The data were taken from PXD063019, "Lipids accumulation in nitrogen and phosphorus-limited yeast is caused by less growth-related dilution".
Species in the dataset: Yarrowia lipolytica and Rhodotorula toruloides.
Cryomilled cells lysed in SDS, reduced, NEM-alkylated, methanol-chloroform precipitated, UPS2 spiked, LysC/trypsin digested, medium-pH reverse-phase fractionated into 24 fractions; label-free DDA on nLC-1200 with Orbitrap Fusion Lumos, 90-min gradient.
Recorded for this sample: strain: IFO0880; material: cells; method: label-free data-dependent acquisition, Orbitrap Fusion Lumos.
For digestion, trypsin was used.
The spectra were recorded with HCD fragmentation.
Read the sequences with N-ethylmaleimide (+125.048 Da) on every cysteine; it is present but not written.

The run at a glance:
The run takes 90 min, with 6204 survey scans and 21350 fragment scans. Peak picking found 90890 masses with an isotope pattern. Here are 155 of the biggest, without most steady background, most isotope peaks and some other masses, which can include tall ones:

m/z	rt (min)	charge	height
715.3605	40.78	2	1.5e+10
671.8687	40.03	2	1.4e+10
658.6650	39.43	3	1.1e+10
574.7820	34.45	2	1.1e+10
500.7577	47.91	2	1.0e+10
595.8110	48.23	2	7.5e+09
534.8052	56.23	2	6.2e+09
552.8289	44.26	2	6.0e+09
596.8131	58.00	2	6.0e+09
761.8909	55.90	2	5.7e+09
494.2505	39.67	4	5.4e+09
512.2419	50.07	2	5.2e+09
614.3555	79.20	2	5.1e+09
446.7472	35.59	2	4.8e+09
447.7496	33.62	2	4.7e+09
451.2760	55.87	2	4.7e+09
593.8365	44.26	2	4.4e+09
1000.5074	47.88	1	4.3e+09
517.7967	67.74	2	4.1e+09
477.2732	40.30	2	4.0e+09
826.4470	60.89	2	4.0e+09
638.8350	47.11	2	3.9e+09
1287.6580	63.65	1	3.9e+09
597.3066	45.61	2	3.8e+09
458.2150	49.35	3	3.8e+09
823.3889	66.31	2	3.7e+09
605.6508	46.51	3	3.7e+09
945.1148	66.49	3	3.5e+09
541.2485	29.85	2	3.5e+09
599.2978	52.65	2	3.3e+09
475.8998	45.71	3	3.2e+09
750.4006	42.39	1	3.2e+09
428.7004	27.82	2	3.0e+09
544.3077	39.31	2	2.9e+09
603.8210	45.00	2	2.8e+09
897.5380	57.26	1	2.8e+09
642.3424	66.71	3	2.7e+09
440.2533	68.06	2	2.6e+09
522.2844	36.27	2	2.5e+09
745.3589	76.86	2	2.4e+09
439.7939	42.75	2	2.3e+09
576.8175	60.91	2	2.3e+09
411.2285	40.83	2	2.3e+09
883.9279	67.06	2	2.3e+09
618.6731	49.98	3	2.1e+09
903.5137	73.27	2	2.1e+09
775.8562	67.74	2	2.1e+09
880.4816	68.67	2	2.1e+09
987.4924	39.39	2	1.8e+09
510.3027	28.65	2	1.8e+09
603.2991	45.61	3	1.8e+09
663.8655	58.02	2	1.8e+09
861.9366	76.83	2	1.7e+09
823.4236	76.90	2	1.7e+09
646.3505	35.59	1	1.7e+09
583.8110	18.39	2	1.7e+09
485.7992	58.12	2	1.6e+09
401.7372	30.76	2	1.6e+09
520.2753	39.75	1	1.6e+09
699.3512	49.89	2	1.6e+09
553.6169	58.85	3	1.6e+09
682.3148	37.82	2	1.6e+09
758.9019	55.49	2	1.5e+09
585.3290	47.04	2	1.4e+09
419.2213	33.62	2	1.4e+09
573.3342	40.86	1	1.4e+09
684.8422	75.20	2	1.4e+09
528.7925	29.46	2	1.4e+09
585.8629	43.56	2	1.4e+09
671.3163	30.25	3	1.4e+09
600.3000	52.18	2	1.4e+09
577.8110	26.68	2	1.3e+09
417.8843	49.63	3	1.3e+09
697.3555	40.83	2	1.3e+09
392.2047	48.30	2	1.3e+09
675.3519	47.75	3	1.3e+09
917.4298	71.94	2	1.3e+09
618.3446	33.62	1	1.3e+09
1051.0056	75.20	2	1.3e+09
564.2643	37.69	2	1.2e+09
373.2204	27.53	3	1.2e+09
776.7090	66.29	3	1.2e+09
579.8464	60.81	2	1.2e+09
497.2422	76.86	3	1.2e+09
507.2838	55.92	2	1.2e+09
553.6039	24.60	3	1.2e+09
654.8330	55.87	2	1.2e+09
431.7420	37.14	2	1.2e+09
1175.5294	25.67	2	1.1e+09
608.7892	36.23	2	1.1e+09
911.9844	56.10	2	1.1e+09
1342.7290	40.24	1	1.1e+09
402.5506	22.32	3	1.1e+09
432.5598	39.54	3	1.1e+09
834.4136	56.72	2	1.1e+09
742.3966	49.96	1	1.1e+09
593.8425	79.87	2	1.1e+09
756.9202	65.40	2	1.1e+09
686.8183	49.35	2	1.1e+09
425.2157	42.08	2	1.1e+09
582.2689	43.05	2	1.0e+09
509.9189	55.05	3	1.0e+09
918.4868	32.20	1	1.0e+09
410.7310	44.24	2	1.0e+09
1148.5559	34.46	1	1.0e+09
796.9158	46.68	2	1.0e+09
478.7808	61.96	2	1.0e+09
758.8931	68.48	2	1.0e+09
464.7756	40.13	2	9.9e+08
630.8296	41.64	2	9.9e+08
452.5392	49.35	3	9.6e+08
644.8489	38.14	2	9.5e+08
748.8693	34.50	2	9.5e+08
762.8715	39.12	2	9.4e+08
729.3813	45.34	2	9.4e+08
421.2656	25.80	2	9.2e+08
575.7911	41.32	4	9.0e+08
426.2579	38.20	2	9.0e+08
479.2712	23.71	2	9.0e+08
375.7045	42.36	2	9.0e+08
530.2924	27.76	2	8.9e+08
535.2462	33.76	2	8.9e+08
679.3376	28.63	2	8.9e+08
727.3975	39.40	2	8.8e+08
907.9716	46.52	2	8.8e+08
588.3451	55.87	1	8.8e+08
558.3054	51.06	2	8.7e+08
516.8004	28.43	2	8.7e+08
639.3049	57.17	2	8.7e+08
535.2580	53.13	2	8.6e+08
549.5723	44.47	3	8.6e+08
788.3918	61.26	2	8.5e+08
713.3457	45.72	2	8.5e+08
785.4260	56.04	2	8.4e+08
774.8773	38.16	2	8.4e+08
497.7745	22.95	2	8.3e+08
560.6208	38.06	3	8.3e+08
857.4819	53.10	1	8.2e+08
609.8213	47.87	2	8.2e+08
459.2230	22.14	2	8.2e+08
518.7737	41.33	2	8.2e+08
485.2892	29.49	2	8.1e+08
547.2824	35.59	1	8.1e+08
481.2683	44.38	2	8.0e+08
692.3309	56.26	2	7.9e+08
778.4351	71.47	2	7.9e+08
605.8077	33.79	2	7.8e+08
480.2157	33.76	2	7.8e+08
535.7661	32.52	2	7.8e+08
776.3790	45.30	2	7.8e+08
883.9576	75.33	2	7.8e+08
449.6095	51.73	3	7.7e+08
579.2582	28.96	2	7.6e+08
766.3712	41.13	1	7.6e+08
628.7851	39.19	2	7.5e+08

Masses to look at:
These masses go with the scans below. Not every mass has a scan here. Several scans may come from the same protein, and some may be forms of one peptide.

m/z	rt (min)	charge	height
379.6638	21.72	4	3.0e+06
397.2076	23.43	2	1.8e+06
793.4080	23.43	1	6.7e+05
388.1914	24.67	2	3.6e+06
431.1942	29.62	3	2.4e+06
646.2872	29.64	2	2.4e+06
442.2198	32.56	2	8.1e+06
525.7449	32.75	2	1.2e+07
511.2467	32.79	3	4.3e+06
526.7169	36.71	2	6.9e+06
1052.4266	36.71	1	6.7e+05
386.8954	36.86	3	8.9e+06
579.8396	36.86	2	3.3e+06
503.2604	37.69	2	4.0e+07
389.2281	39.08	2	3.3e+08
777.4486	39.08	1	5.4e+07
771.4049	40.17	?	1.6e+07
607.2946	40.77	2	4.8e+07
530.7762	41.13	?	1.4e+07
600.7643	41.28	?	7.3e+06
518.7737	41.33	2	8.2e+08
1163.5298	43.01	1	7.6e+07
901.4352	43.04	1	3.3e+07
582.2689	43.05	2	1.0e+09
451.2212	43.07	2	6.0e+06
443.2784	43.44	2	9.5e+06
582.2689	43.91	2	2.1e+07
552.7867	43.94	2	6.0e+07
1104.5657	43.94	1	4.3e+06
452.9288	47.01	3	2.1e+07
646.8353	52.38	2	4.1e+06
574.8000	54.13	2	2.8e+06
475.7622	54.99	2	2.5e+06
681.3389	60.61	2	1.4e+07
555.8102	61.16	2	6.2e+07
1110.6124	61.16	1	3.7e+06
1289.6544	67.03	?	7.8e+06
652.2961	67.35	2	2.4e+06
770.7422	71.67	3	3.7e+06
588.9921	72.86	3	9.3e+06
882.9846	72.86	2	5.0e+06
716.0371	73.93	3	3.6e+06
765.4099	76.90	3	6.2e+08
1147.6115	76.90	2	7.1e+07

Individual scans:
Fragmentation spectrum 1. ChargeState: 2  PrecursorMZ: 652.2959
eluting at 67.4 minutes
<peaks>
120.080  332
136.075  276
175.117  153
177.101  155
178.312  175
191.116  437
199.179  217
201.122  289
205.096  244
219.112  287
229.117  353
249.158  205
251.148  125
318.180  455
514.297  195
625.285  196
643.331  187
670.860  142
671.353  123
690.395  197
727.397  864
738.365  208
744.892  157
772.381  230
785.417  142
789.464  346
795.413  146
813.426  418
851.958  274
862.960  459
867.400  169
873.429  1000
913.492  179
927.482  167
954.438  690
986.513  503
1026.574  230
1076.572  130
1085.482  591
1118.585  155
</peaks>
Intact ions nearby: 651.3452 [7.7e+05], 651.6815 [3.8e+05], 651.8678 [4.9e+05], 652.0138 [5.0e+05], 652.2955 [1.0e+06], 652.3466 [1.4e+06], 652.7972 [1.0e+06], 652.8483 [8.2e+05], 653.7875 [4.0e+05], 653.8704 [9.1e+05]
ID: AFMSEISDEFK [0.99]
Peak labels:
625.29: y5
738.37: y6 +I
867.40: y7 +E
954.44: y8 +S
1085.48: y9 +M
219.11: b2 +AF
191.12: a2
120.08: Imm-F

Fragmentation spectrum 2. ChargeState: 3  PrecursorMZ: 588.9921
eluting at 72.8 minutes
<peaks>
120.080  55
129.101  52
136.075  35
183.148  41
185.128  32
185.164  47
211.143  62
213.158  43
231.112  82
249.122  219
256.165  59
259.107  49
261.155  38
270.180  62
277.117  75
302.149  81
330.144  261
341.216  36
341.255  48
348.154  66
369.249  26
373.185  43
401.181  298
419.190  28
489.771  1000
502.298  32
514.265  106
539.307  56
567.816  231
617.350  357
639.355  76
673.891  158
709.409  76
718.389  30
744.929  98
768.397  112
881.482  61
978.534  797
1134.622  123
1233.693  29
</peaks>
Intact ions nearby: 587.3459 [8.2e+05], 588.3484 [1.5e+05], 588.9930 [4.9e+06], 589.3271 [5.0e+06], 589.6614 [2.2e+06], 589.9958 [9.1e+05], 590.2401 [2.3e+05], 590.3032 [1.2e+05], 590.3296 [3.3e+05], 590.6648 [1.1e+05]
ID: EFAALVGVPIEHLQGGK [0.99]
Peak labels:
261.16: y3 +GGK
502.30: y5 +LQ
639.36: y6 +H
768.40: y7 +E
881.48: y8 +I
978.53: y9 +P
489.77: y9++
539.31: y10++ +V
1134.62: y11 +G
567.82: y11++
1233.69: y12 +V
617.35: y12++
673.89: y13++ +L
709.41: y14++ +A
744.93: y15++ +A
277.12: b2 +EF
348.15: b3 +A
419.19: b4 +A
129.10: y1-H2O
259.11: b2-H2O
330.14: b3-H2O
401.18: b4-H2O
514.27: b5-H2O
249.12: a2
183.15: PI-CO internal
185.13: AL internal
185.16: LV-CO internal
211.14: PI internal
213.16: LV internal
256.17: AAL internal
270.18: LVG internal
341.22: ALVG internal
369.25: LVGV internal
718.39: PIEHLQ internal
120.08: Imm-F

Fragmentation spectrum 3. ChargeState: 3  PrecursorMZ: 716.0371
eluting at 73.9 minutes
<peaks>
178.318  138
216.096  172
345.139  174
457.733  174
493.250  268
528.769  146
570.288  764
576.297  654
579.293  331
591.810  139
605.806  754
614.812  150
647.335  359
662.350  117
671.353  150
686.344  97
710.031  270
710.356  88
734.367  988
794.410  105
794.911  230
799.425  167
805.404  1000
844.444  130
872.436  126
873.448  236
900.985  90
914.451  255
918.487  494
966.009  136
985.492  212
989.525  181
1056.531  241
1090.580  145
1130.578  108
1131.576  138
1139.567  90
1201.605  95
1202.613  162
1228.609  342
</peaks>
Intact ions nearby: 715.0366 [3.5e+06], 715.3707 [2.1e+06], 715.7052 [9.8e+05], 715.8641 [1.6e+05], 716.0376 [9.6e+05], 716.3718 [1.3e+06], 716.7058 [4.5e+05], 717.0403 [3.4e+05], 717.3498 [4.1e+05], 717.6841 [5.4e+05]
ID: TRLEDALDAATALASAPSSSAK [0.99]
Peak labels:
576.30: y6
647.34: y7 +A
734.37: y8 +S
805.40: y9 +A
918.49: y10 +L
989.53: y11 +A
1090.58: y12 +T
686.34: b6
799.43: b7 +L
914.45: b8 +D
457.73: b8++
985.49: b9 +A
493.25: b9++
1056.53: b10 +A
528.77: b10++
579.29: b11++ +T
1228.61: b12 +A
614.81: b12++
671.35: b13++ +L
1139.57: b11-H2O
570.29: b11-H2O++
605.81: b12-H2O++
662.35: b13-H2O++
710.03: precursor-H2O+++
710.36: precursor-NH3+++

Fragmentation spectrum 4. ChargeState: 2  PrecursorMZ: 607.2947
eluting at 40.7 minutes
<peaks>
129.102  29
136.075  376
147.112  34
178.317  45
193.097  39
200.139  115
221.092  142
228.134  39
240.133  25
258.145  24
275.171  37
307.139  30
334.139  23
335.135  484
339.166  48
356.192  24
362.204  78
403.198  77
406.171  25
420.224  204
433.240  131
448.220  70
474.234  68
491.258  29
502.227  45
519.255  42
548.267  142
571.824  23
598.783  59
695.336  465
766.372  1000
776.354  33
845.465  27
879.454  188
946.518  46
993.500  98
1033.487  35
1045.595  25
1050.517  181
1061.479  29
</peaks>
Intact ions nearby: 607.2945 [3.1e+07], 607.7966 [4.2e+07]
ID: YGNIAFDASQK [0.99]
Peak labels:
147.11: y1 +K
275.17: y2 +Q
362.20: y3 +S
433.24: y4 +A
548.27: y5 +D
695.34: y6 +F
766.37: y7 +A
879.45: y8 +I
993.50: y9 +N
1050.52: y10 +G
221.09: b2 +YG
335.14: b3 +N
448.22: b4 +I
519.26: b5 +A
129.10: y1-H2O
258.15: y2-NH3
339.17: y6-H2O++
1033.49: y10-NH3
502.23: b5-NH3
193.10: a2
307.14: a3
420.22: a4
491.26: a5
598.78: precursor-NH3++
200.14: NI-CO internal
228.13: NI internal
334.14: AFD internal
356.19: GNIA internal
136.08: Imm-Y

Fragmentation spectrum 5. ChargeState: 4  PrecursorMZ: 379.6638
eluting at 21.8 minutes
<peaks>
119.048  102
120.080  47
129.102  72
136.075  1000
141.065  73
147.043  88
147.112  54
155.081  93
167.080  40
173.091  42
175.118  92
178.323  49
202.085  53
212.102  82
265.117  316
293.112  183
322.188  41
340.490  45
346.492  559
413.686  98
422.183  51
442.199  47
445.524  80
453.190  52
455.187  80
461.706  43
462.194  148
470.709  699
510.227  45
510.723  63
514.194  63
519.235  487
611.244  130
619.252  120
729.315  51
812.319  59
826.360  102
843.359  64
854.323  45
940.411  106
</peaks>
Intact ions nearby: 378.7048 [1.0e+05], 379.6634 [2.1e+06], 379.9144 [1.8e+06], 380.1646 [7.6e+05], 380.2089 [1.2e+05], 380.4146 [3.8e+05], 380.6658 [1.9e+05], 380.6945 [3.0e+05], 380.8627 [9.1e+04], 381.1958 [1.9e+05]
ID: no peptide assigned

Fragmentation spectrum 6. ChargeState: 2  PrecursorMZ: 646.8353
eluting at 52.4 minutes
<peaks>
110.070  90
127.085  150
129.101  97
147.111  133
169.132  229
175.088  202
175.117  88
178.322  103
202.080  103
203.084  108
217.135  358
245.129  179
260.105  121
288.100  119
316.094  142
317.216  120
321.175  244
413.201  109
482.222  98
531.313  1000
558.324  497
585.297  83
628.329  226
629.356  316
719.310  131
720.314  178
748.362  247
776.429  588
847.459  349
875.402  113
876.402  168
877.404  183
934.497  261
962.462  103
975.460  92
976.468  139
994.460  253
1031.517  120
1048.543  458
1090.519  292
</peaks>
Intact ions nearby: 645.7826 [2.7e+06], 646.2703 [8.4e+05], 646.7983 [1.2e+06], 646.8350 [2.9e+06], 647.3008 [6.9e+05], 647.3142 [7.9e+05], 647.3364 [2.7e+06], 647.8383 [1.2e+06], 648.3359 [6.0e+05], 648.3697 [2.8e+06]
ID: LMNSAFAPSNLK [0.99]
Peak labels:
147.11: y1 +K
558.32: y5
629.36: y6 +A
776.43: y7 +F
847.46: y8 +A
934.50: y9 +S
1048.54: y10 +N
245.13: b2 +LM
129.10: y1-H2O
1031.52: y10-NH3
217.14: a2

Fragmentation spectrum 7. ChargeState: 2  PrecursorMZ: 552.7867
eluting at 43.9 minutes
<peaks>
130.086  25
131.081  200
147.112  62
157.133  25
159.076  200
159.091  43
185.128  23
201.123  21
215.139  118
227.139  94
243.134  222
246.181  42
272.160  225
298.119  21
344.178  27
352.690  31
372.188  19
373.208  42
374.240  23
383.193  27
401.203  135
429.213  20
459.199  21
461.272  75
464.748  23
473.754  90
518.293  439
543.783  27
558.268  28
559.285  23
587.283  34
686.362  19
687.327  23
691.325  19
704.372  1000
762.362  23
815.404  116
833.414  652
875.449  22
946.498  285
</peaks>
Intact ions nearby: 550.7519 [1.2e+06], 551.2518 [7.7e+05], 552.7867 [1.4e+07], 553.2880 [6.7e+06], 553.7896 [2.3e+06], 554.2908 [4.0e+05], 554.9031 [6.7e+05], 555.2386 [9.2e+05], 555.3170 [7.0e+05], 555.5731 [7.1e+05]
ID: SALEWGSQVK [0.99]
Peak labels:
147.11: y1 +K
246.18: y2 +V
374.24: y3 +Q
461.27: y4 +S
518.29: y5 +G
704.37: y6 +W
352.69: y6++
833.41: y7 +E
946.50: y8 +L
473.75: y8++
159.08: b2 +SA
272.16: b3 +L
401.20: b4 +E
587.28: b5 +W
130.09: y1-NH3
686.36: y6-H2O
344.18: y6-NH3++
815.40: y7-H2O
464.75: y8-H2O++
383.19: b4-H2O
131.08: a2
373.21: a4
559.29: a5
543.78: precursor-H2O++
157.13: AL-CO internal
185.13: AL internal
215.14: LE-CO internal
243.13: LE internal
372.19: GSQV internal
429.21: LEW internal
459.20: WGSQ internal
159.09: Imm-W

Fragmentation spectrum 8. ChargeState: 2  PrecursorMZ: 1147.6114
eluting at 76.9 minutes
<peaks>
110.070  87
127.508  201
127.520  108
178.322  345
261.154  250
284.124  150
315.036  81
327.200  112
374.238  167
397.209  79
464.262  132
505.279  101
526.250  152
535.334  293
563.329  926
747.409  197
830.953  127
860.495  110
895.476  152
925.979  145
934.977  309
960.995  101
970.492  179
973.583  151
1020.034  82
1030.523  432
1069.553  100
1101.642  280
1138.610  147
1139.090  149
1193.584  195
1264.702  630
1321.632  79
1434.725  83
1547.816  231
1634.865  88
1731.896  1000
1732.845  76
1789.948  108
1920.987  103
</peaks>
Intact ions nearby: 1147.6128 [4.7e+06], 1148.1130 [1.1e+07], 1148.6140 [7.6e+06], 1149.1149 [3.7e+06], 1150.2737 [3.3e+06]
ID: VGVVAHPSLLQYPADIEMLNK [0.99]
Peak labels:
261.15: y2 +NK
374.24: y3 +L
505.28: y4 +M
1030.52: y9
1193.58: y10 +Y
1321.63: y11 +Q
1434.73: y12 +L
1731.90: y15 +PSL
934.98: y16++ +H
970.49: y17++ +A
1020.03: y18++ +V
1069.55: y19++ +V
563.33: b6
747.41: b8 +PS
860.50: b9 +L
973.58: b10 +L
1101.64: b11 +Q
1264.70: b12 +Y
1547.82: b15 +PAD
830.95: b16++ +I
1789.95: b17 +E
895.48: b17++
1920.99: b18 +M
961.00: b18++
925.98: y16-H2O++
535.33: a6
1138.61: precursor-H2O++
1139.09: precursor-NH3++
284.12: PAD internal
327.20: GVVA internal
397.21: PADI internal
526.25: PADIE internal
110.07: Imm-H

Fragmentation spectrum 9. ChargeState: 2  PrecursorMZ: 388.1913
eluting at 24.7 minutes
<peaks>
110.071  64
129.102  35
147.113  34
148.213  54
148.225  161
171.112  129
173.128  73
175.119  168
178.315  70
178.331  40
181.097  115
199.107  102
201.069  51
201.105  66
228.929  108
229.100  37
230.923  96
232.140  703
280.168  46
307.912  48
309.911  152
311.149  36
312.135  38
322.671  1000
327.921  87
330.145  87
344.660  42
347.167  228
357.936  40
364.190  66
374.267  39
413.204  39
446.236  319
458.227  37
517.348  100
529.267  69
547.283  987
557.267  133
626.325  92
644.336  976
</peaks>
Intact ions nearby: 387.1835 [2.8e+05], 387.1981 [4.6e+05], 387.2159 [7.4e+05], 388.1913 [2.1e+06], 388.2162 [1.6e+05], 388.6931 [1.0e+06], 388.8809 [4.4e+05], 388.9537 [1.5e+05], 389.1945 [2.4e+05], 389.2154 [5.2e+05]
ID: MPTVDGR [0.99]
Peak labels:
175.12: y1 +R
232.14: y2 +G
347.17: y3 +D
446.24: y4 +V
547.28: y5 +T
644.34: y6 +P
322.67: y6++
229.10: b2 +MP
330.15: b3 +T
529.27: y5-H2O
626.33: y6-H2O
312.14: b3-H2O
201.11: a2
171.11: PT-CO internal
181.10: PT-H2O internal
199.11: PT internal
413.20: PTVD internal

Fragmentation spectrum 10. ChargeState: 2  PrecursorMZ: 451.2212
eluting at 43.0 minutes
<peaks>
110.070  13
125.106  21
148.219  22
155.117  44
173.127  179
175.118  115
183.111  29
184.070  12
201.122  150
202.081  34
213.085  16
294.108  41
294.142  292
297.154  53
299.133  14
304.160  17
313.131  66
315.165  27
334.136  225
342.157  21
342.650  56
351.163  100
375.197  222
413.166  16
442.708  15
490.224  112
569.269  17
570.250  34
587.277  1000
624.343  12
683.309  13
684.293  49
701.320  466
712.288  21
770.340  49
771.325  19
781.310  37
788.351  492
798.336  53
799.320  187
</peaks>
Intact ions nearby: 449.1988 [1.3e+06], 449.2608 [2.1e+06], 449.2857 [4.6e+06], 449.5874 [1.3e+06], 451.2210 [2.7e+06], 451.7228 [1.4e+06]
ID: LSNPDAER [0.99]
Peak labels:
175.12: y1 +R
304.16: y2 +E
375.20: y3 +A
490.22: y4 +D
587.28: y5 +P
294.14: y5++
701.32: y6 +N
351.16: y6++
788.35: y7 +S
201.12: b2 +LS
315.17: b3 +N
569.27: y5-H2O
570.25: y5-NH3
683.31: y6-H2O
684.29: y6-NH3
342.16: y6-H2O++
342.65: y6-NH3++
770.34: y7-H2O
771.33: y7-NH3
183.11: b2-H2O
297.15: b3-H2O
173.13: a2
442.71: precursor-NH3++
184.07: SN-H2O internal
202.08: SN internal
213.09: PD internal
299.13: SNP internal
413.17: PDAE internal

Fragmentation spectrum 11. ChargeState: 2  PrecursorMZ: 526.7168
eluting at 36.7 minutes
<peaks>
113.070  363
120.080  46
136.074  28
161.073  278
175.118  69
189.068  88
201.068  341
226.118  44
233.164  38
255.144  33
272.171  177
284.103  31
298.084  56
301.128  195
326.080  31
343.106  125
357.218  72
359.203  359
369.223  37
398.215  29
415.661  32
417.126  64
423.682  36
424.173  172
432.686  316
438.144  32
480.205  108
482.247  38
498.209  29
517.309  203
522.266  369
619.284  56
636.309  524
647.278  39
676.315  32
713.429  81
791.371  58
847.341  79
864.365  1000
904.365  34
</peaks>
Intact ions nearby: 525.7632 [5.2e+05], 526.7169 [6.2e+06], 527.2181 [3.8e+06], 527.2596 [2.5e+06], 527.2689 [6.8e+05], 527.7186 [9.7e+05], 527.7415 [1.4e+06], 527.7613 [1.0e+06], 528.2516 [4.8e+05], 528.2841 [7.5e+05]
ID: GMCNYSPR [0.99]
Peak labels:
175.12: y1 +R
272.17: y2 +P
359.20: y3 +S
522.27: y4 +Y
636.31: y5 +N
864.37: y6 +C
432.69: y6++
498.21: y7++ +M
189.07: b2 +GM
417.13: b3 +C
255.14: y2-NH3
619.28: y5-NH3
847.34: y6-NH3
423.68: y6-H2O++
424.17: y6-NH3++
161.07: a2
343.11: CN internal
136.07: Imm-Y

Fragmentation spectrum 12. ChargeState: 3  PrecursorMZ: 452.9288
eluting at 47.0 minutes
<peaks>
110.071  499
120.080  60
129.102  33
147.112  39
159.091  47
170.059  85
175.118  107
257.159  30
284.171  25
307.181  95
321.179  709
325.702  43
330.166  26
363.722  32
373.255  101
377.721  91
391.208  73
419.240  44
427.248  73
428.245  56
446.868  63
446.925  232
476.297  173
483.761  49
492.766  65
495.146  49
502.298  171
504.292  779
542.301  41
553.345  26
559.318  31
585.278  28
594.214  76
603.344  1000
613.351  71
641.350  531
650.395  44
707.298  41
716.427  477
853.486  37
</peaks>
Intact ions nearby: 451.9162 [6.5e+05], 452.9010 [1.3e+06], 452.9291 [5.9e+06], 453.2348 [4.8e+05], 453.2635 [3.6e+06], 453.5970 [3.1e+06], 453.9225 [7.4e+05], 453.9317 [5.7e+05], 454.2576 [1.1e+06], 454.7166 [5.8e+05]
ID: RSFLHITEVVR [0.99]
Peak labels:
175.12: y1 +R
373.26: y3 +VV
502.30: y4 +E
603.34: y5 +T
716.43: y6 +I
853.49: y7 +H
427.25: y7++
391.21: b3 +RSF
504.29: b4 +L
641.35: b5 +H
321.18: b5++
377.72: b6++ +I
428.25: b7++ +T
492.77: b8++ +E
542.30: b9++ +V
257.16: y2-NH3
419.24: b7-H2O++
483.76: b8-H2O++
476.30: a4
613.35: a5
446.93: precursor-H2O+++
330.17: TEV internal
110.07: Imm-H
120.08: Imm-F

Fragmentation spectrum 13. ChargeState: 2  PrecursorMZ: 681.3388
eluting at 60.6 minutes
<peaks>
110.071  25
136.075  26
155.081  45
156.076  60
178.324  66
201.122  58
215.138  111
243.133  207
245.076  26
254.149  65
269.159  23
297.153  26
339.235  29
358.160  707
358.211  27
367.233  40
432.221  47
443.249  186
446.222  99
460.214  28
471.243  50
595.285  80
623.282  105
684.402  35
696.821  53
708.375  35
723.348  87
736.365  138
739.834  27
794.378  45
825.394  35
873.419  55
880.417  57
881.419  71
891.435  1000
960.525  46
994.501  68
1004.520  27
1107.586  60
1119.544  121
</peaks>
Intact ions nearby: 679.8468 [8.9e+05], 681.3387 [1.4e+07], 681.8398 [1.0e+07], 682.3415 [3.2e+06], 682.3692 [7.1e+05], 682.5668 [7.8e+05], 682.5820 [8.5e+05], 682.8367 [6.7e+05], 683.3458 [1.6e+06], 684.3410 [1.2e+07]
ID: IEDIPAGAYYLH [0.99]
Peak labels:
156.08: y1 +H
269.16: y2 +L
432.22: y3 +Y
595.29: y4 +Y
723.35: y6 +GA
794.38: y7 +A
891.44: y8 +P
446.22: y8++
1004.52: y9 +I
1119.54: y10 +D
243.13: b2 +IE
358.16: b3 +D
471.24: b4 +I
215.14: a2
443.25: a4
245.08: ED internal
297.15: PAGA internal
623.28: PAGAYY internal
110.07: Imm-H
136.08: Imm-Y

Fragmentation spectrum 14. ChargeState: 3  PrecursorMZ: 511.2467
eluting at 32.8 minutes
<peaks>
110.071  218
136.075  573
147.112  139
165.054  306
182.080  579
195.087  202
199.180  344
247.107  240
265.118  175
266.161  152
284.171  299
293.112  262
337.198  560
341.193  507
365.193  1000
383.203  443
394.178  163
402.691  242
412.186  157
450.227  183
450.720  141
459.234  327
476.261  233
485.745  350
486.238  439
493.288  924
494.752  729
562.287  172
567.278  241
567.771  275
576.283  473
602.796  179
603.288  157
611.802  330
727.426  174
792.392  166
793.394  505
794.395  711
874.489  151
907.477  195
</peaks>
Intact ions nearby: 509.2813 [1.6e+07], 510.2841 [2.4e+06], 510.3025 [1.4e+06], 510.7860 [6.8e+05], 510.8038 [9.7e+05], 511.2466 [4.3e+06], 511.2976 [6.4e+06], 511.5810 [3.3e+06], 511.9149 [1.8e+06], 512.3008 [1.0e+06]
ID: QLHSSGGHLAYAQY [0.90]
Peak labels:
182.08: y1 +Y
402.69: b8++
459.23: b9++ +L
494.75: b10++ +A
576.28: b11++ +Y
611.80: b12++ +A
293.11: y2-NH3
394.18: b8-NH3++
450.23: b9-H2O++
450.72: b9-NH3++
485.75: b10-H2O++
486.24: b10-NH3++
567.28: b11-H2O++
567.77: b11-NH3++
602.80: b12-H2O++
603.29: b12-NH3++
195.09: GH internal
365.19: GGHL internal
110.07: Imm-H
136.08: Imm-Y

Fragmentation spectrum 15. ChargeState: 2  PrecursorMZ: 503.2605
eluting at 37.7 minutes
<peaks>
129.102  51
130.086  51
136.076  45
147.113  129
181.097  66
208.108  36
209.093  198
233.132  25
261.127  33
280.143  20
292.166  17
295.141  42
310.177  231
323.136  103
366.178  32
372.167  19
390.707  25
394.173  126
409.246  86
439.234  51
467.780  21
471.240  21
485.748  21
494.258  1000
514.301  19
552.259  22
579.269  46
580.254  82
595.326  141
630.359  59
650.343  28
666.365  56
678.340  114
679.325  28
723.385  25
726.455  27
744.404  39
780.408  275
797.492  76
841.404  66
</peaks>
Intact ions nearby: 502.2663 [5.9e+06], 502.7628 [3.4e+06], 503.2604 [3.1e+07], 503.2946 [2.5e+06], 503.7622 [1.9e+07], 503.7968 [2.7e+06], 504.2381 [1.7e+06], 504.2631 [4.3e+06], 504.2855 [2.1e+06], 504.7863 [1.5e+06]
ID: QPGGAWVYK [0.99]
Peak labels:
147.11: y1 +K
310.18: y2 +Y
409.25: y3 +V
595.33: y4 +W
666.37: y5 +A
723.39: y6 +G
780.41: y7 +G
390.71: y7++
439.23: y8++ +P
129.10: y1-H2O
130.09: y1-NH3
292.17: y2-H2O
208.11: b2-H2O
209.09: b2-NH3
323.14: b4-NH3
394.17: b5-NH3
579.27: b6-H2O
580.25: b6-NH3
678.34: b7-H2O
679.33: b7-NH3
841.40: b8-H2O
494.26: precursor-H2O++
372.17: GGAW internal
136.08: Imm-Y

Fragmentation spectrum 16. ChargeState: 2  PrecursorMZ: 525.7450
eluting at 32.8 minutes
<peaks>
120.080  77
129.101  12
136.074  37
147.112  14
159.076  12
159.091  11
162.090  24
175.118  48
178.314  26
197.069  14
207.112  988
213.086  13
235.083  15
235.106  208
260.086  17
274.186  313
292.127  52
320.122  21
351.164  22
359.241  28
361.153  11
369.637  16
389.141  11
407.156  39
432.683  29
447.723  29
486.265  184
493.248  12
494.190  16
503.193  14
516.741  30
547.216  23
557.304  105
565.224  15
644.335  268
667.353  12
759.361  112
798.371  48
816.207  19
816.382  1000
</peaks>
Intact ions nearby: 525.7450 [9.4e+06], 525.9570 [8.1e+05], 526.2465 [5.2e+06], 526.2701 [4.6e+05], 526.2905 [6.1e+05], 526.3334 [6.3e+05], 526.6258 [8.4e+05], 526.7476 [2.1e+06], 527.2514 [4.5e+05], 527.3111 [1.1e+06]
ID: SFGDSAPDVR [0.99]
Peak labels:
175.12: y1 +R
274.19: y2 +V
486.27: y4 +PD
557.30: y5 +A
644.34: y6 +S
759.36: y7 +D
816.38: y8 +G
235.11: b2 +SF
292.13: b3 +G
407.16: b4 +D
494.19: b5 +S
565.22: b6 +A
798.37: y8-H2O
389.14: b4-H2O
547.22: b6-H2O
207.11: a2
516.74: precursor-H2O++
159.08: SA internal
213.09: PD internal
260.09: GDS internal
320.12: FGD internal
120.08: Imm-F

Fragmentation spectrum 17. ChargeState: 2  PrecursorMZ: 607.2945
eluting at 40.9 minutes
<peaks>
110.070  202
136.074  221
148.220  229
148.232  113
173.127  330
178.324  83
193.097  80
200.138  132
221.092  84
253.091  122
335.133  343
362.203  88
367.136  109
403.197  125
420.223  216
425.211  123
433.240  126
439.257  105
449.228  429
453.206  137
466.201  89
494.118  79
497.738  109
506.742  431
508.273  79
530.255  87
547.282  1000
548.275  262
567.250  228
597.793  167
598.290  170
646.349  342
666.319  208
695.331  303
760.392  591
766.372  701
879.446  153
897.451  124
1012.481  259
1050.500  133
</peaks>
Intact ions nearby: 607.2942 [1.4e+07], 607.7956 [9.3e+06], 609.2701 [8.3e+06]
Same precursor as scan 4 and at about the same time. Recurring here: that scan's b3, y3, y4, y5, y6, y7, y8 and y10.
ID: YGNIAFDASQK [0.99]
Peak labels:
362.20: y3 +SQK
433.24: y4 +A
548.28: y5 +D
695.33: y6 +F
766.37: y7 +A
879.45: y8 +I
1050.50: y10 +GN
221.09: b2 +YG
335.13: b3 +N
666.32: b6 +IAF
530.26: y5-H2O
193.10: a2
598.29: precursor-H2O++
136.07: Imm-Y

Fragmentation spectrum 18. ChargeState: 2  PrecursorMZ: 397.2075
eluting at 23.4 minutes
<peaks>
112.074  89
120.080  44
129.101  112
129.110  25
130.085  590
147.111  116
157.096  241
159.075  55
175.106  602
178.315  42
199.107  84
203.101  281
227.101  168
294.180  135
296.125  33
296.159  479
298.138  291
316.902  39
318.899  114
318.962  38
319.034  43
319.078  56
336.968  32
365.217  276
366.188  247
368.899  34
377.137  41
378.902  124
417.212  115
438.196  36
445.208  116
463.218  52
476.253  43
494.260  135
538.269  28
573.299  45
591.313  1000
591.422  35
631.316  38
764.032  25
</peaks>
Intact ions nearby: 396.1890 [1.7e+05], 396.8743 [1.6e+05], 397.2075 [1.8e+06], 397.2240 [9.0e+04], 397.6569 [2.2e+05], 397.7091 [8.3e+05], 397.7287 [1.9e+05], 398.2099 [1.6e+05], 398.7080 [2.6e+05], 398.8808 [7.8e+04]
ID: TTPEAFK [0.90]
Peak labels:
147.11: y1 +K
294.18: y2 +F
365.22: y3 +A
494.26: y4 +E
591.31: y5 +P
296.16: y5++
203.10: b2 +TT
129.10: y1-H2O
130.09: y1-NH3
476.25: y4-H2O
573.30: y5-H2O
175.11: a2
199.11: TP internal
227.10: PE internal
298.14: PEA internal
445.21: PEAF internal
120.08: Imm-F

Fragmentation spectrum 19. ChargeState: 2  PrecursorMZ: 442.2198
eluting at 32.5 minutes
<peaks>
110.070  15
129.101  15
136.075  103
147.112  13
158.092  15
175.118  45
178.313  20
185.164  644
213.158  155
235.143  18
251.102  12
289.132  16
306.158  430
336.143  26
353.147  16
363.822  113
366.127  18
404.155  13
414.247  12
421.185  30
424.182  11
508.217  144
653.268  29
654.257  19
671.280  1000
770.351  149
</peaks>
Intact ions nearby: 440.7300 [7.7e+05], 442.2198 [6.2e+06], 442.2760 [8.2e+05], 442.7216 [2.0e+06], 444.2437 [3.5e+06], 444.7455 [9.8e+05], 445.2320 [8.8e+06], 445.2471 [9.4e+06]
ID: LVYSDMR [0.99]
Peak labels:
175.12: y1 +R
306.16: y2 +M
421.19: y3 +D
508.22: y4 +S
671.28: y5 +Y
336.14: y5++
770.35: y6 +V
213.16: b2 +LV
158.09: y1-NH3
289.13: y2-NH3
404.16: y3-NH3
653.27: y5-H2O
654.26: y5-NH3
185.16: a2
251.10: YS internal
366.13: YSD internal
136.08: Imm-Y

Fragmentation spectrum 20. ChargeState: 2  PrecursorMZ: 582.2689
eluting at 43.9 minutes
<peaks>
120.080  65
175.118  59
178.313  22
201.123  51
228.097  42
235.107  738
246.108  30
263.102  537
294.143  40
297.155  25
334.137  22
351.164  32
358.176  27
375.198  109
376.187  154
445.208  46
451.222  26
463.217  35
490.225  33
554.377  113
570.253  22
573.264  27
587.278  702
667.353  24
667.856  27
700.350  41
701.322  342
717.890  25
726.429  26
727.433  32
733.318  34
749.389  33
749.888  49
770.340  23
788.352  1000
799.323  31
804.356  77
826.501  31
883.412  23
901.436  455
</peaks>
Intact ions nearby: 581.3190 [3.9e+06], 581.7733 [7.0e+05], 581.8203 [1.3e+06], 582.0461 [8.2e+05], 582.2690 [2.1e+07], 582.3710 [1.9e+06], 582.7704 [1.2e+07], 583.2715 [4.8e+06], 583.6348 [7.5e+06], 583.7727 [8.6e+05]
Compared with scan 10, this peptide measures about 262.10 Da heavier. The peaks in common include that scan's y1, y3, y4, y5, y5++, y6, y6++ and y7. Shifted by that mass: scan 10's b2 to 463.22 (b4 here).
ID: DFLSNPDAER [0.99]
Peak labels:
175.12: y1 +R
375.20: y3 +AE
490.23: y4 +D
587.28: y5 +P
294.14: y5++
701.32: y6 +N
351.16: y6++
788.35: y7 +S
901.44: y8 +L
451.22: y8++
263.10: b2 +DF
376.19: b3 +L
463.22: b4 +S
570.25: y5-NH3
770.34: y7-H2O
358.18: b3-H2O
445.21: b4-H2O
235.11: a2
573.26: precursor-H2O++
201.12: LS internal
120.08: Imm-F

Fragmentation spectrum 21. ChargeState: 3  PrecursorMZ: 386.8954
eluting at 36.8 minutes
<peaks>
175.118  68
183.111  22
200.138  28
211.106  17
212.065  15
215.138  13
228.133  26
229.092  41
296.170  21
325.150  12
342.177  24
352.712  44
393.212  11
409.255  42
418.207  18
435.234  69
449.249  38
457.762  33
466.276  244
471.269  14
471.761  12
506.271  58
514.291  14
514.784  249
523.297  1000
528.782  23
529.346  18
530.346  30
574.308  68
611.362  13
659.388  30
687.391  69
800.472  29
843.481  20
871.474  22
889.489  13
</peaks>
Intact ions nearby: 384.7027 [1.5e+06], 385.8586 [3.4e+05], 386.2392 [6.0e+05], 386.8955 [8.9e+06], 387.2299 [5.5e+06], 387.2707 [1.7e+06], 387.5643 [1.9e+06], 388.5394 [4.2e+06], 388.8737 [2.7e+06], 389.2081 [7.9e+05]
ID: INNLIRPYR [0.99]
Peak labels:
175.12: y1 +R
435.23: y3 +PY
296.17: y4++ +R
352.71: y5++ +I
409.26: y6++ +L
466.28: y7++ +N
523.30: y8++ +N
228.13: b2 +IN
342.18: b3 +N
418.21: y3-NH3
574.31: y4-NH3
687.39: y5-NH3
800.47: y6-NH3
457.76: y7-NH3++
514.78: y8-NH3++
211.11: b2-NH3
325.15: b3-NH3
200.14: a2
229.09: NN internal

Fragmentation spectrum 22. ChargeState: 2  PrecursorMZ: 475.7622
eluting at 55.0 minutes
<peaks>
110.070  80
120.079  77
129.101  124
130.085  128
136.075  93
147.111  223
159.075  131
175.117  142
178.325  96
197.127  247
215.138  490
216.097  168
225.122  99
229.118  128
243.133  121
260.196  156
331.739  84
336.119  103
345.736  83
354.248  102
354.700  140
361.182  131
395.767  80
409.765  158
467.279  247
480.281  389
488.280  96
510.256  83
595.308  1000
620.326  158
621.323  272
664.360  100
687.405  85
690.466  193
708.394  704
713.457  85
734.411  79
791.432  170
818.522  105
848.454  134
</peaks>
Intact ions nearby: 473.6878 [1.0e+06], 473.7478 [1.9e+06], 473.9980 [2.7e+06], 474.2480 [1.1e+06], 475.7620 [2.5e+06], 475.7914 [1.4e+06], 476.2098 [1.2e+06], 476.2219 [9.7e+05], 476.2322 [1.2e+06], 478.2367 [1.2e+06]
ID: ELIDGYLK [0.99]
Peak labels:
147.11: y1 +K
260.20: y2 +L
480.28: y4 +GY
595.31: y5 +D
708.39: y6 +I
354.70: y6++
243.13: b2 +EL
129.10: y1-H2O
130.09: y1-NH3
225.12: b2-H2O
510.26: b5-H2O
215.14: a2
229.12: ID internal
336.12: DGY internal
136.08: Imm-Y

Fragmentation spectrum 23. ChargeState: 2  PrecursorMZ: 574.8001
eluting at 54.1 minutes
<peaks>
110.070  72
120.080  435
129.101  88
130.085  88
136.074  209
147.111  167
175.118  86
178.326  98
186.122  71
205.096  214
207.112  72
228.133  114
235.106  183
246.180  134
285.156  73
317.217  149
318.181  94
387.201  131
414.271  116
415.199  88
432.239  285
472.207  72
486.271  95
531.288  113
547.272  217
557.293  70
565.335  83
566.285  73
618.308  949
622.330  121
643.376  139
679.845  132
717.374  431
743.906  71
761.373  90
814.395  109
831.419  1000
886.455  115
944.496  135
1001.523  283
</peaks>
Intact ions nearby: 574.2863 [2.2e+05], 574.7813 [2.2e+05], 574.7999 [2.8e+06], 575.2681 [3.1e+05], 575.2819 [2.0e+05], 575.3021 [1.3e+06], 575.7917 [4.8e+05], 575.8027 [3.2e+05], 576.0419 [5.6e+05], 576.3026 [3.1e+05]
ID: FGINVADN(deam)AVK [0.99]
Peak labels:
147.11: y1 +K
246.18: y2 +V
317.22: y3 +A
432.24: y4 +N(deam)
547.27: y5 +D
618.31: y6 +A
717.37: y7 +V
831.42: y8 +N
944.50: y9 +I
1001.52: y10 +G
205.10: b2 +FG
318.18: b3 +I
531.29: b5 +NV
129.10: y1-H2O
130.09: y1-NH3
814.40: y8-NH3
415.20: b4-NH3
566.29: precursor-NH3++
228.13: IN internal
285.16: GIN internal
120.08: Imm-F

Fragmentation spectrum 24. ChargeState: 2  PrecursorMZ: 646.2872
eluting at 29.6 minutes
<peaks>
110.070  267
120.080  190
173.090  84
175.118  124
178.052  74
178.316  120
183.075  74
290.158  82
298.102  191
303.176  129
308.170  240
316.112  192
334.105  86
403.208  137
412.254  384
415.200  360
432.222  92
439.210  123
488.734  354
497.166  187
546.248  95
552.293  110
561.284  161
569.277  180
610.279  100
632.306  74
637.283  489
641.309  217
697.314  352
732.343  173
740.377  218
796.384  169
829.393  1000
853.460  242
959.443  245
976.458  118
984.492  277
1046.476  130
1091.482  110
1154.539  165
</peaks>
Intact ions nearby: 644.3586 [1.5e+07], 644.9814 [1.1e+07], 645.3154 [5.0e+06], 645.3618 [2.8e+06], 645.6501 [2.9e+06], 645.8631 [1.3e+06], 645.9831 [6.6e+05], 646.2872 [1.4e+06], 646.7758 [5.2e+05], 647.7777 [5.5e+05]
ID: EADFPYHEQR [0.99]
Peak labels:
175.12: y1 +R
303.18: y2 +Q
432.22: y3 +E
569.28: y4 +H
732.34: y5 +Y
829.39: y6 +P
415.20: y6++
976.46: y7 +F
488.73: y7++
1091.48: y8 +D
546.25: y8++
316.11: b3 +EAD
959.44: y7-NH3
183.08: b2-H2O
298.10: b3-H2O
173.09: a2
637.28: precursor-H2O++
110.07: Imm-H
120.08: Imm-F

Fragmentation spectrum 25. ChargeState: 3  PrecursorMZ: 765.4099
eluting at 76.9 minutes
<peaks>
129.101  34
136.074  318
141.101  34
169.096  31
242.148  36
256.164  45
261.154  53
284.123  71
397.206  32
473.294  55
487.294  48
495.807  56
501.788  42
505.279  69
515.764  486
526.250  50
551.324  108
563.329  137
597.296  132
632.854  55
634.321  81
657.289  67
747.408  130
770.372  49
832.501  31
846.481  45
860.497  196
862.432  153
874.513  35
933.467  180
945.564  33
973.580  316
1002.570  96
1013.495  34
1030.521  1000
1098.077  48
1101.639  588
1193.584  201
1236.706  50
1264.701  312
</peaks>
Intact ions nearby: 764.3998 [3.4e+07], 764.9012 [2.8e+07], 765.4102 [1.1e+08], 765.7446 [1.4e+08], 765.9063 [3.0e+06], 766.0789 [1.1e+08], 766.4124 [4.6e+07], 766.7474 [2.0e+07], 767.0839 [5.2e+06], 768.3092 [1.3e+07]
Same neutral mass as scan 8, at another charge and at about the same time. Shared peaks include scan 8's b9, b10, b11, b12, y2, y4, y9 and y10.
ID: VGVVAHPSLLQYPADIEMLNK [0.99]
Peak labels:
261.15: y2 +NK
505.28: y4 +ML
634.32: y5 +E
862.43: y7 +DI
933.47: y8 +A
1030.52: y9 +P
515.76: y9++
1193.58: y10 +Y
597.30: y10++
1098.08: y20++
256.16: b3 +VGV
563.33: b6 +VAH
747.41: b8 +PS
860.50: b9 +L
973.58: b10 +L
487.29: b10++
1101.64: b11 +Q
551.32: b11++
1264.70: b12 +Y
632.85: b12++
1013.50: y9-NH3
129.10: a2
832.50: a9
1236.71: a12
141.10: PA-CO internal
169.10: PA internal
242.15: LQ internal
284.12: PAD internal
397.21: PADI internal
526.25: PADIE internal
657.29: PADIEM internal
136.07: Imm-Y

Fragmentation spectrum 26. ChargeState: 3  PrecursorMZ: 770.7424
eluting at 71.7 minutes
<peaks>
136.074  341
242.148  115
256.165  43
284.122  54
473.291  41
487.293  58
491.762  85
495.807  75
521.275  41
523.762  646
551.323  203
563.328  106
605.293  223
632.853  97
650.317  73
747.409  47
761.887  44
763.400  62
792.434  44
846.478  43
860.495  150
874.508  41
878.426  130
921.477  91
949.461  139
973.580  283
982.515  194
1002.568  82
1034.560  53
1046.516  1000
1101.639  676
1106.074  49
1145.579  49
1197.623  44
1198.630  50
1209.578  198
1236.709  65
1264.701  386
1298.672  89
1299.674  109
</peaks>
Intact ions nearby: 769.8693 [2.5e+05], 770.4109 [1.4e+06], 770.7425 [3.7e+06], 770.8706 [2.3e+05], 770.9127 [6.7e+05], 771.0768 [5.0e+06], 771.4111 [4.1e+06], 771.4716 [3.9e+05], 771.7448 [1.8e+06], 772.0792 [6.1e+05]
Compared with scan 8, this peptide measures about 16.00 Da heavier. The peaks in common include scan 8's b6, b8, b9, b10, b11 and b12. Moved by the same mass: that scan's y4 to 521.28, y9 to 1046.52, y10 to 1209.58.
ID: VGVVAHPSLLQYPADIEM(ox)LNK [0.99]
Peak labels:
521.28: y4
650.32: y5 +E
763.40: y6 +I
878.43: y7 +D
949.46: y8 +A
1046.52: y9 +P
523.76: y9++
1209.58: y10 +Y
605.29: y10++
1106.07: y20++
256.17: b3 +VGV
563.33: b6 +VAH
747.41: b8 +PS
860.50: b9 +L
973.58: b10 +L
487.29: b10++
1101.64: b11 +Q
551.32: b11++
1264.70: b12 +Y
632.85: b12++
982.52: y9-CH4SO
491.76: y9-CH4SO++
1145.58: y10-CH4SO
1236.71: a12
242.15: LQ internal
284.12: PAD internal
136.07: Imm-Y

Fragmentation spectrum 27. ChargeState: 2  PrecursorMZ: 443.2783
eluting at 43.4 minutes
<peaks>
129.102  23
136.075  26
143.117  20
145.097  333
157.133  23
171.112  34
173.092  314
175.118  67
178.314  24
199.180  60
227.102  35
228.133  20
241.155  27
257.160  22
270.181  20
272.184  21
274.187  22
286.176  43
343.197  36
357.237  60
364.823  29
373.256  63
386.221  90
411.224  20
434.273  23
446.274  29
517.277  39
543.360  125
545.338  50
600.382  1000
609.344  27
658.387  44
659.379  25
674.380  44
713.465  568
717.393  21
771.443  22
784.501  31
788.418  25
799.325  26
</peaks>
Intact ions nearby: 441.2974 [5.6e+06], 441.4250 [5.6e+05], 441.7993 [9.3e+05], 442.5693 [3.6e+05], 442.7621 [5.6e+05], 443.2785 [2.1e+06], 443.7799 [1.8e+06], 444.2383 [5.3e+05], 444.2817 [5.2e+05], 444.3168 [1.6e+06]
ID: TAIGVAVVR [0.99]
Peak labels:
175.12: y1 +R
274.19: y2 +V
373.26: y3 +V
543.36: y5 +VA
272.18: y5++
600.38: y6 +G
713.47: y7 +I
357.24: y7++
784.50: y8 +A
173.09: b2 +TA
286.18: b3 +I
343.20: b4 +G
257.16: y2-NH3
145.10: a2
434.27: precursor-H2O++
143.12: IG-CO internal
171.11: IG internal
228.13: GVA internal
270.18: IGV internal

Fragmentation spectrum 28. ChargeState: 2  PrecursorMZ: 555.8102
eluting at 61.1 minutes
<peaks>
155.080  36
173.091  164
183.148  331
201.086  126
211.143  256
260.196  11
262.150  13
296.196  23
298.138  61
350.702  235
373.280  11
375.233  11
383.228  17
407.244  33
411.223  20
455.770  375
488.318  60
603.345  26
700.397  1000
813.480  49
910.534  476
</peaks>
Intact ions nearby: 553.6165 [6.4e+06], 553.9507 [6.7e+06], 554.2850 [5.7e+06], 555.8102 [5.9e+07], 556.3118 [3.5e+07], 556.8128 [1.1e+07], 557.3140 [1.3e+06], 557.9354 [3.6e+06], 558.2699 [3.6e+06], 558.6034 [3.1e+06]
ID: AEPLPDLISR [0.99]
Peak labels:
262.15: y2 +SR
375.23: y3 +I
488.32: y4 +L
603.35: y5 +D
700.40: y6 +P
350.70: y6++
813.48: y7 +L
407.24: y7++
910.53: y8 +P
455.77: y8++
201.09: b2 +AE
298.14: b3 +P
411.22: b4 +L
173.09: a2
383.23: a4
183.15: PL-CO internal
211.14: PL internal

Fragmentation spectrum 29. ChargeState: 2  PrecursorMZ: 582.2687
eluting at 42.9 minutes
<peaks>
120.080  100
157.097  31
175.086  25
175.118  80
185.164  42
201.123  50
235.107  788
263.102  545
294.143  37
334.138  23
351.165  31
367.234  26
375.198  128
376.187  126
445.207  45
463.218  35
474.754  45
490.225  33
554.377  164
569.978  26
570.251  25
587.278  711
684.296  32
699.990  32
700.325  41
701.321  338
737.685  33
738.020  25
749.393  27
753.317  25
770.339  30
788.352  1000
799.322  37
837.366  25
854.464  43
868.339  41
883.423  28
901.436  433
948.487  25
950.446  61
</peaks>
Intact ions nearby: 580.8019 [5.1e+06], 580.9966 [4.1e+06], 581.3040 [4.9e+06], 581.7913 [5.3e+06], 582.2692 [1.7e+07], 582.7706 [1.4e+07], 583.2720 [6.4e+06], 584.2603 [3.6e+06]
The same precursor as scan 20. Shared peaks include that scan's y3, y4, y5, y5++, y6, y6++, y7 and y8.
ID: DFLSNPDAER [0.99]
Peak labels:
175.12: y1 +R
375.20: y3 +AE
490.23: y4 +D
587.28: y5 +P
294.14: y5++
701.32: y6 +N
351.17: y6++
788.35: y7 +S
901.44: y8 +L
263.10: b2 +DF
376.19: b3 +L
463.22: b4 +S
570.25: y5-NH3
684.30: y6-NH3
770.34: y7-H2O
883.42: y8-H2O
445.21: b4-H2O
235.11: a2
201.12: LS internal
120.08: Imm-F

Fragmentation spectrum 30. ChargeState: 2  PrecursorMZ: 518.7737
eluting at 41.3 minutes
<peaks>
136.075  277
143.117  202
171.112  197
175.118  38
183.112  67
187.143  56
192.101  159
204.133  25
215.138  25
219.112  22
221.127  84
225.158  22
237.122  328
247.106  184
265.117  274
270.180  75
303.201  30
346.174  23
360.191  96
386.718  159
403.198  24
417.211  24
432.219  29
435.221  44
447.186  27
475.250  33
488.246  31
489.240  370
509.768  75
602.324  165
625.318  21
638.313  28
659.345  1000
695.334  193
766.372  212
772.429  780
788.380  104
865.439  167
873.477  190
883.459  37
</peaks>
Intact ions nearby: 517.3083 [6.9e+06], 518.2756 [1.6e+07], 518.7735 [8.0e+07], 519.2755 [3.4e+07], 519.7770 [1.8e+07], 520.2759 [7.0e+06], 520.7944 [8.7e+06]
ID: YTIGLGQER [0.99]
Peak labels:
175.12: y1 +R
432.22: y3 +QE
489.24: y4 +G
602.32: y5 +L
659.35: y6 +G
772.43: y7 +I
386.72: y7++
873.48: y8 +T
265.12: b2 +YT
435.22: b4 +IG
247.11: b2-H2O
360.19: b3-H2O
417.21: b4-H2O
237.12: a2
509.77: precursor-H2O++
143.12: IG-CO internal
171.11: IG internal
187.14: TI-CO internal
215.14: TI internal
136.08: Imm-Y

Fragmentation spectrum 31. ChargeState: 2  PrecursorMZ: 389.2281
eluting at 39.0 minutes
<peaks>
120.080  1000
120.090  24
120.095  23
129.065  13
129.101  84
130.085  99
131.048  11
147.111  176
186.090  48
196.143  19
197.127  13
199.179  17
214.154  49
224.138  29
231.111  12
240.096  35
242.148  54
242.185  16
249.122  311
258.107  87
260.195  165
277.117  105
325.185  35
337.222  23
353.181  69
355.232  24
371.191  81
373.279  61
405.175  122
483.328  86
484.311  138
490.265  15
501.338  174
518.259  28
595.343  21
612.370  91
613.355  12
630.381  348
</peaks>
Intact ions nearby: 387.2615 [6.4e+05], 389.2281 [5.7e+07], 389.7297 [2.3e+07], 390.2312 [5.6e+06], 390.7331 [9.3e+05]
ID: FEAGLLK [0.98]
Peak labels:
147.11: y1 +K
260.20: y2 +L
373.28: y3 +L
501.34: y5 +AG
630.38: y6 +E
277.12: b2 +FE
405.18: b4 +AG
518.26: b5 +L
129.10: y1-H2O
130.09: y1-NH3
242.19: y2-H2O
484.31: y5-NH3
612.37: y6-H2O
613.36: y6-NH3
249.12: a2
490.27: a5
129.07: AG internal
240.10: EAG-H2O internal
242.15: AGL internal
258.11: EAG internal
355.23: AGLL internal
371.19: EAGL internal
120.08: Imm-F

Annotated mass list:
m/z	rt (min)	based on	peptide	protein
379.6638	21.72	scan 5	unassigned	-
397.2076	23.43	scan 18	TTPEAFK	eIF-2-alpha kinase activator GCN1 (A0A0K3C738)
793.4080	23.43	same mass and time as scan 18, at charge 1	TTPEAFK	eIF-2-alpha kinase activator GCN1 (A0A0K3C738)
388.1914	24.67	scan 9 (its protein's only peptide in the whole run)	MPTVDGR	Proteophosphoglycan ppg4 (A0A0K3C508) (rests on one peptide)
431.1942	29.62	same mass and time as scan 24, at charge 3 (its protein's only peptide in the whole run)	EADFPYHEQR	Protein phosphatase 1 regulatory subunit 7 (A0A0K3CIQ9) (rests on one peptide)
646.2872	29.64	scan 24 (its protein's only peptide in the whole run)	EADFPYHEQR	Protein phosphatase 1 regulatory subunit 7 (A0A0K3CIQ9) (rests on one peptide)
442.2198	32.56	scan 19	LVYSDMR	Protein arginine N-methyltransferase (A0A061AKZ8)
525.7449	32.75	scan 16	SFGDSAPDVR	eIF-2-alpha kinase activator GCN1 (A0A0K3C738)
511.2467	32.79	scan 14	QLHSSGGHLAYAQY	Protein arginine N-methyltransferase (A0A061AKZ8)
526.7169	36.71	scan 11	GMCNYSPR	Protein arginine N-methyltransferase (A0A061AKZ8)
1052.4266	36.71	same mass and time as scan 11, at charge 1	GMCNYSPR	Protein arginine N-methyltransferase (A0A061AKZ8)
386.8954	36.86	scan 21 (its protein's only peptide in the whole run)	INNLIRPYR	Ceramide glucosyltransferase (A0A511KJH5) (rests on one peptide)
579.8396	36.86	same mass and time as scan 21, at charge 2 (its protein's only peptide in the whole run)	INNLIRPYR	Ceramide glucosyltransferase (A0A511KJH5) (rests on one peptide)
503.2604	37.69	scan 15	QPGGAWVYK	BY PROTMAP: gi|342319493|gb|EGU11441.1| Proteophosphoglycan ppg4 [Rhodotorula glutinis ATCC 204091] (A0A0K3CP30)
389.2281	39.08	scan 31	FEAGLLK	BY PROTMAP: gi|472588391|gb|EMS25863.1| Zn(2)-C6 fungal-type transcription factor [Rhodosporidium toruloides NP11] gi|647396183|emb|CDR38206.1| RHTO0S03e05798g1_1 [Rhodosporidium toruloides] (A0A0K3C559)
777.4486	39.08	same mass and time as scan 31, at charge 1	FEAGLLK	BY PROTMAP: gi|472588391|gb|EMS25863.1| Zn(2)-C6 fungal-type transcription factor [Rhodosporidium toruloides NP11] gi|647396183|emb|CDR38206.1| RHTO0S03e05798g1_1 [Rhodosporidium toruloides] (A0A0K3C559)
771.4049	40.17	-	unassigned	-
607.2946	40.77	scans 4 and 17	YGNIAFDASQK	BY PROTMAP: gi|472588391|gb|EMS25863.1| Zn(2)-C6 fungal-type transcription factor [Rhodosporidium toruloides NP11] gi|647396183|emb|CDR38206.1| RHTO0S03e05798g1_1 [Rhodosporidium toruloides] (A0A0K3C559)
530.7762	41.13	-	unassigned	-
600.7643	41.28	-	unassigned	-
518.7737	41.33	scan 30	YTIGLGQER	asparagine--tRNA ligase (A0A0K3C8H1)
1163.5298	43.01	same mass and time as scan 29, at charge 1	DFLSNPDAER	asparagine--tRNA ligase (A0A0K3C8H1)
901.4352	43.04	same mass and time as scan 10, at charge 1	LSNPDAER	asparagine--tRNA ligase (A0A0K3C8H1)
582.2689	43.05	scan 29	DFLSNPDAER	asparagine--tRNA ligase (A0A0K3C8H1)
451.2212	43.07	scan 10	LSNPDAER	asparagine--tRNA ligase (A0A0K3C8H1)
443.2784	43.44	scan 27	TAIGVAVVR	eIF-2-alpha kinase activator GCN1 (A0A0K3C738)
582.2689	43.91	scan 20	DFLSNPDAER	asparagine--tRNA ligase (A0A0K3C8H1)
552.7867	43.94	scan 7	SALEWGSQVK	Protein arginine N-methyltransferase (A0A061AKZ8)
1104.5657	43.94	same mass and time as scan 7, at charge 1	SALEWGSQVK	Protein arginine N-methyltransferase (A0A061AKZ8)
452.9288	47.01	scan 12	RSFLHITEVVR	BY PROTMAP: gi|342319493|gb|EGU11441.1| Proteophosphoglycan ppg4 [Rhodotorula glutinis ATCC 204091] (A0A0K3CP30)
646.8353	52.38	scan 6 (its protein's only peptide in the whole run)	LMNSAFAPSNLK	Cytochrome P450 (A0A511K9A8) (rests on one peptide)
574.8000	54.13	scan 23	FGINVADN(deam)AVK	Coatomer subunit gamma (A0A0K3CEE4)
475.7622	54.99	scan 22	ELIDGYLK	Coatomer subunit gamma (A0A0K3CEE4)
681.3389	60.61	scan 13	IEDIPAGAYYLH	asparagine--tRNA ligase (A0A0K3C8H1)
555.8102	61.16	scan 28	AEPLPDLISR	eIF-2-alpha kinase activator GCN1 (A0A0K3C738)
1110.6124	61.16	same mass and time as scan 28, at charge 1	AEPLPDLISR	eIF-2-alpha kinase activator GCN1 (A0A0K3C738)
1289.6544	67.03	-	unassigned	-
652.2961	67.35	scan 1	AFMSEISDEFK	Coatomer subunit gamma (A0A0K3CEE4)
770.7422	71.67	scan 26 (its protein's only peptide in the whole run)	VGVVAHPSLLQYPADIEM(ox)LNK	Alpha beta-hydrolase (A0A0K3CUT2) (rests on one peptide)
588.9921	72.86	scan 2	EFAALVGVPIEHLQGGK	BY PROTMAP: gi|472588391|gb|EMS25863.1| Zn(2)-C6 fungal-type transcription factor [Rhodosporidium toruloides NP11] gi|647396183|emb|CDR38206.1| RHTO0S03e05798g1_1 [Rhodosporidium toruloides] (A0A0K3C559)
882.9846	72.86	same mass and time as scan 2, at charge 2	EFAALVGVPIEHLQGGK	BY PROTMAP: gi|472588391|gb|EMS25863.1| Zn(2)-C6 fungal-type transcription factor [Rhodosporidium toruloides NP11] gi|647396183|emb|CDR38206.1| RHTO0S03e05798g1_1 [Rhodosporidium toruloides] (A0A0K3C559)
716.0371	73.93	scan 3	TRLEDALDAATALASAPSSSAK	BY PROTMAP: gi|342319493|gb|EGU11441.1| Proteophosphoglycan ppg4 [Rhodotorula glutinis ATCC 204091] (A0A0K3CP30)
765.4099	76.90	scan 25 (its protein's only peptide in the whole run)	VGVVAHPSLLQYPADIEMLNK	Alpha beta-hydrolase (A0A0K3CUT2) (rests on one peptide)
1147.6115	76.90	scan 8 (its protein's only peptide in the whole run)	VGVVAHPSLLQYPADIEMLNK	Alpha beta-hydrolase (A0A0K3CUT2) (rests on one peptide)

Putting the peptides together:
- Scans 1, 22 and 23: 3 peptides of Coatomer subunit gamma (FGENESH: predicted gene_5.326, A0A0K3CEE4). These scans cover residues 270-277, 383-393 and 515-525 of its 910 residues.
- Scans 2, 4, 17 and 31: 3 peptides of BY PROTMAP: gi|472588391|gb|EMS25863.1| Zn(2)-C6 fungal-type transcription factor [Rhodosporidium toruloides NP11] gi|647396183|emb|CDR38206.1| RHTO0S03e05798g1_1 [Rhodosporidium toruloides] (FGENESH: predicted gene_1.630, A0A0K3C559). These scans cover residues 348-354, 444-460 and 479-489 of its 549 residues.
- Scans 3, 12 and 15: 3 peptides of BY PROTMAP: gi|342319493|gb|EGU11441.1| Proteophosphoglycan ppg4 [Rhodotorula glutinis ATCC 204091] (FGENESH: predicted gene_13.138, A0A0K3CP30). These scans cover residues 327-337, 348-356 and 975-996 of its 1161 residues.
- Scans 7, 11, 14 and 19: 4 peptides of Protein arginine N-methyltransferase (RHTO0S_03e07250g, A0A061AKZ8). These scans cover residues 282-289, 360-373 and 490-506 of its 836 residues.
- Scans 10, 13, 20, 29 and 30: 4 peptides of asparagine--tRNA ligase (FGENESH: predicted gene_2.193, A0A0K3C8H1). These scans cover residues 627-635, 860-869 and 1014-1025 of its 1058 residues.
- Scans 16, 18, 27 and 28: 4 peptides of eIF-2-alpha kinase activator GCN1 (FGENESH: predicted gene_2.539, A0A0K3C738). These scans cover residues 958-966, 979-988, 1477-1486 and 2309-2315 of its 2569 residues.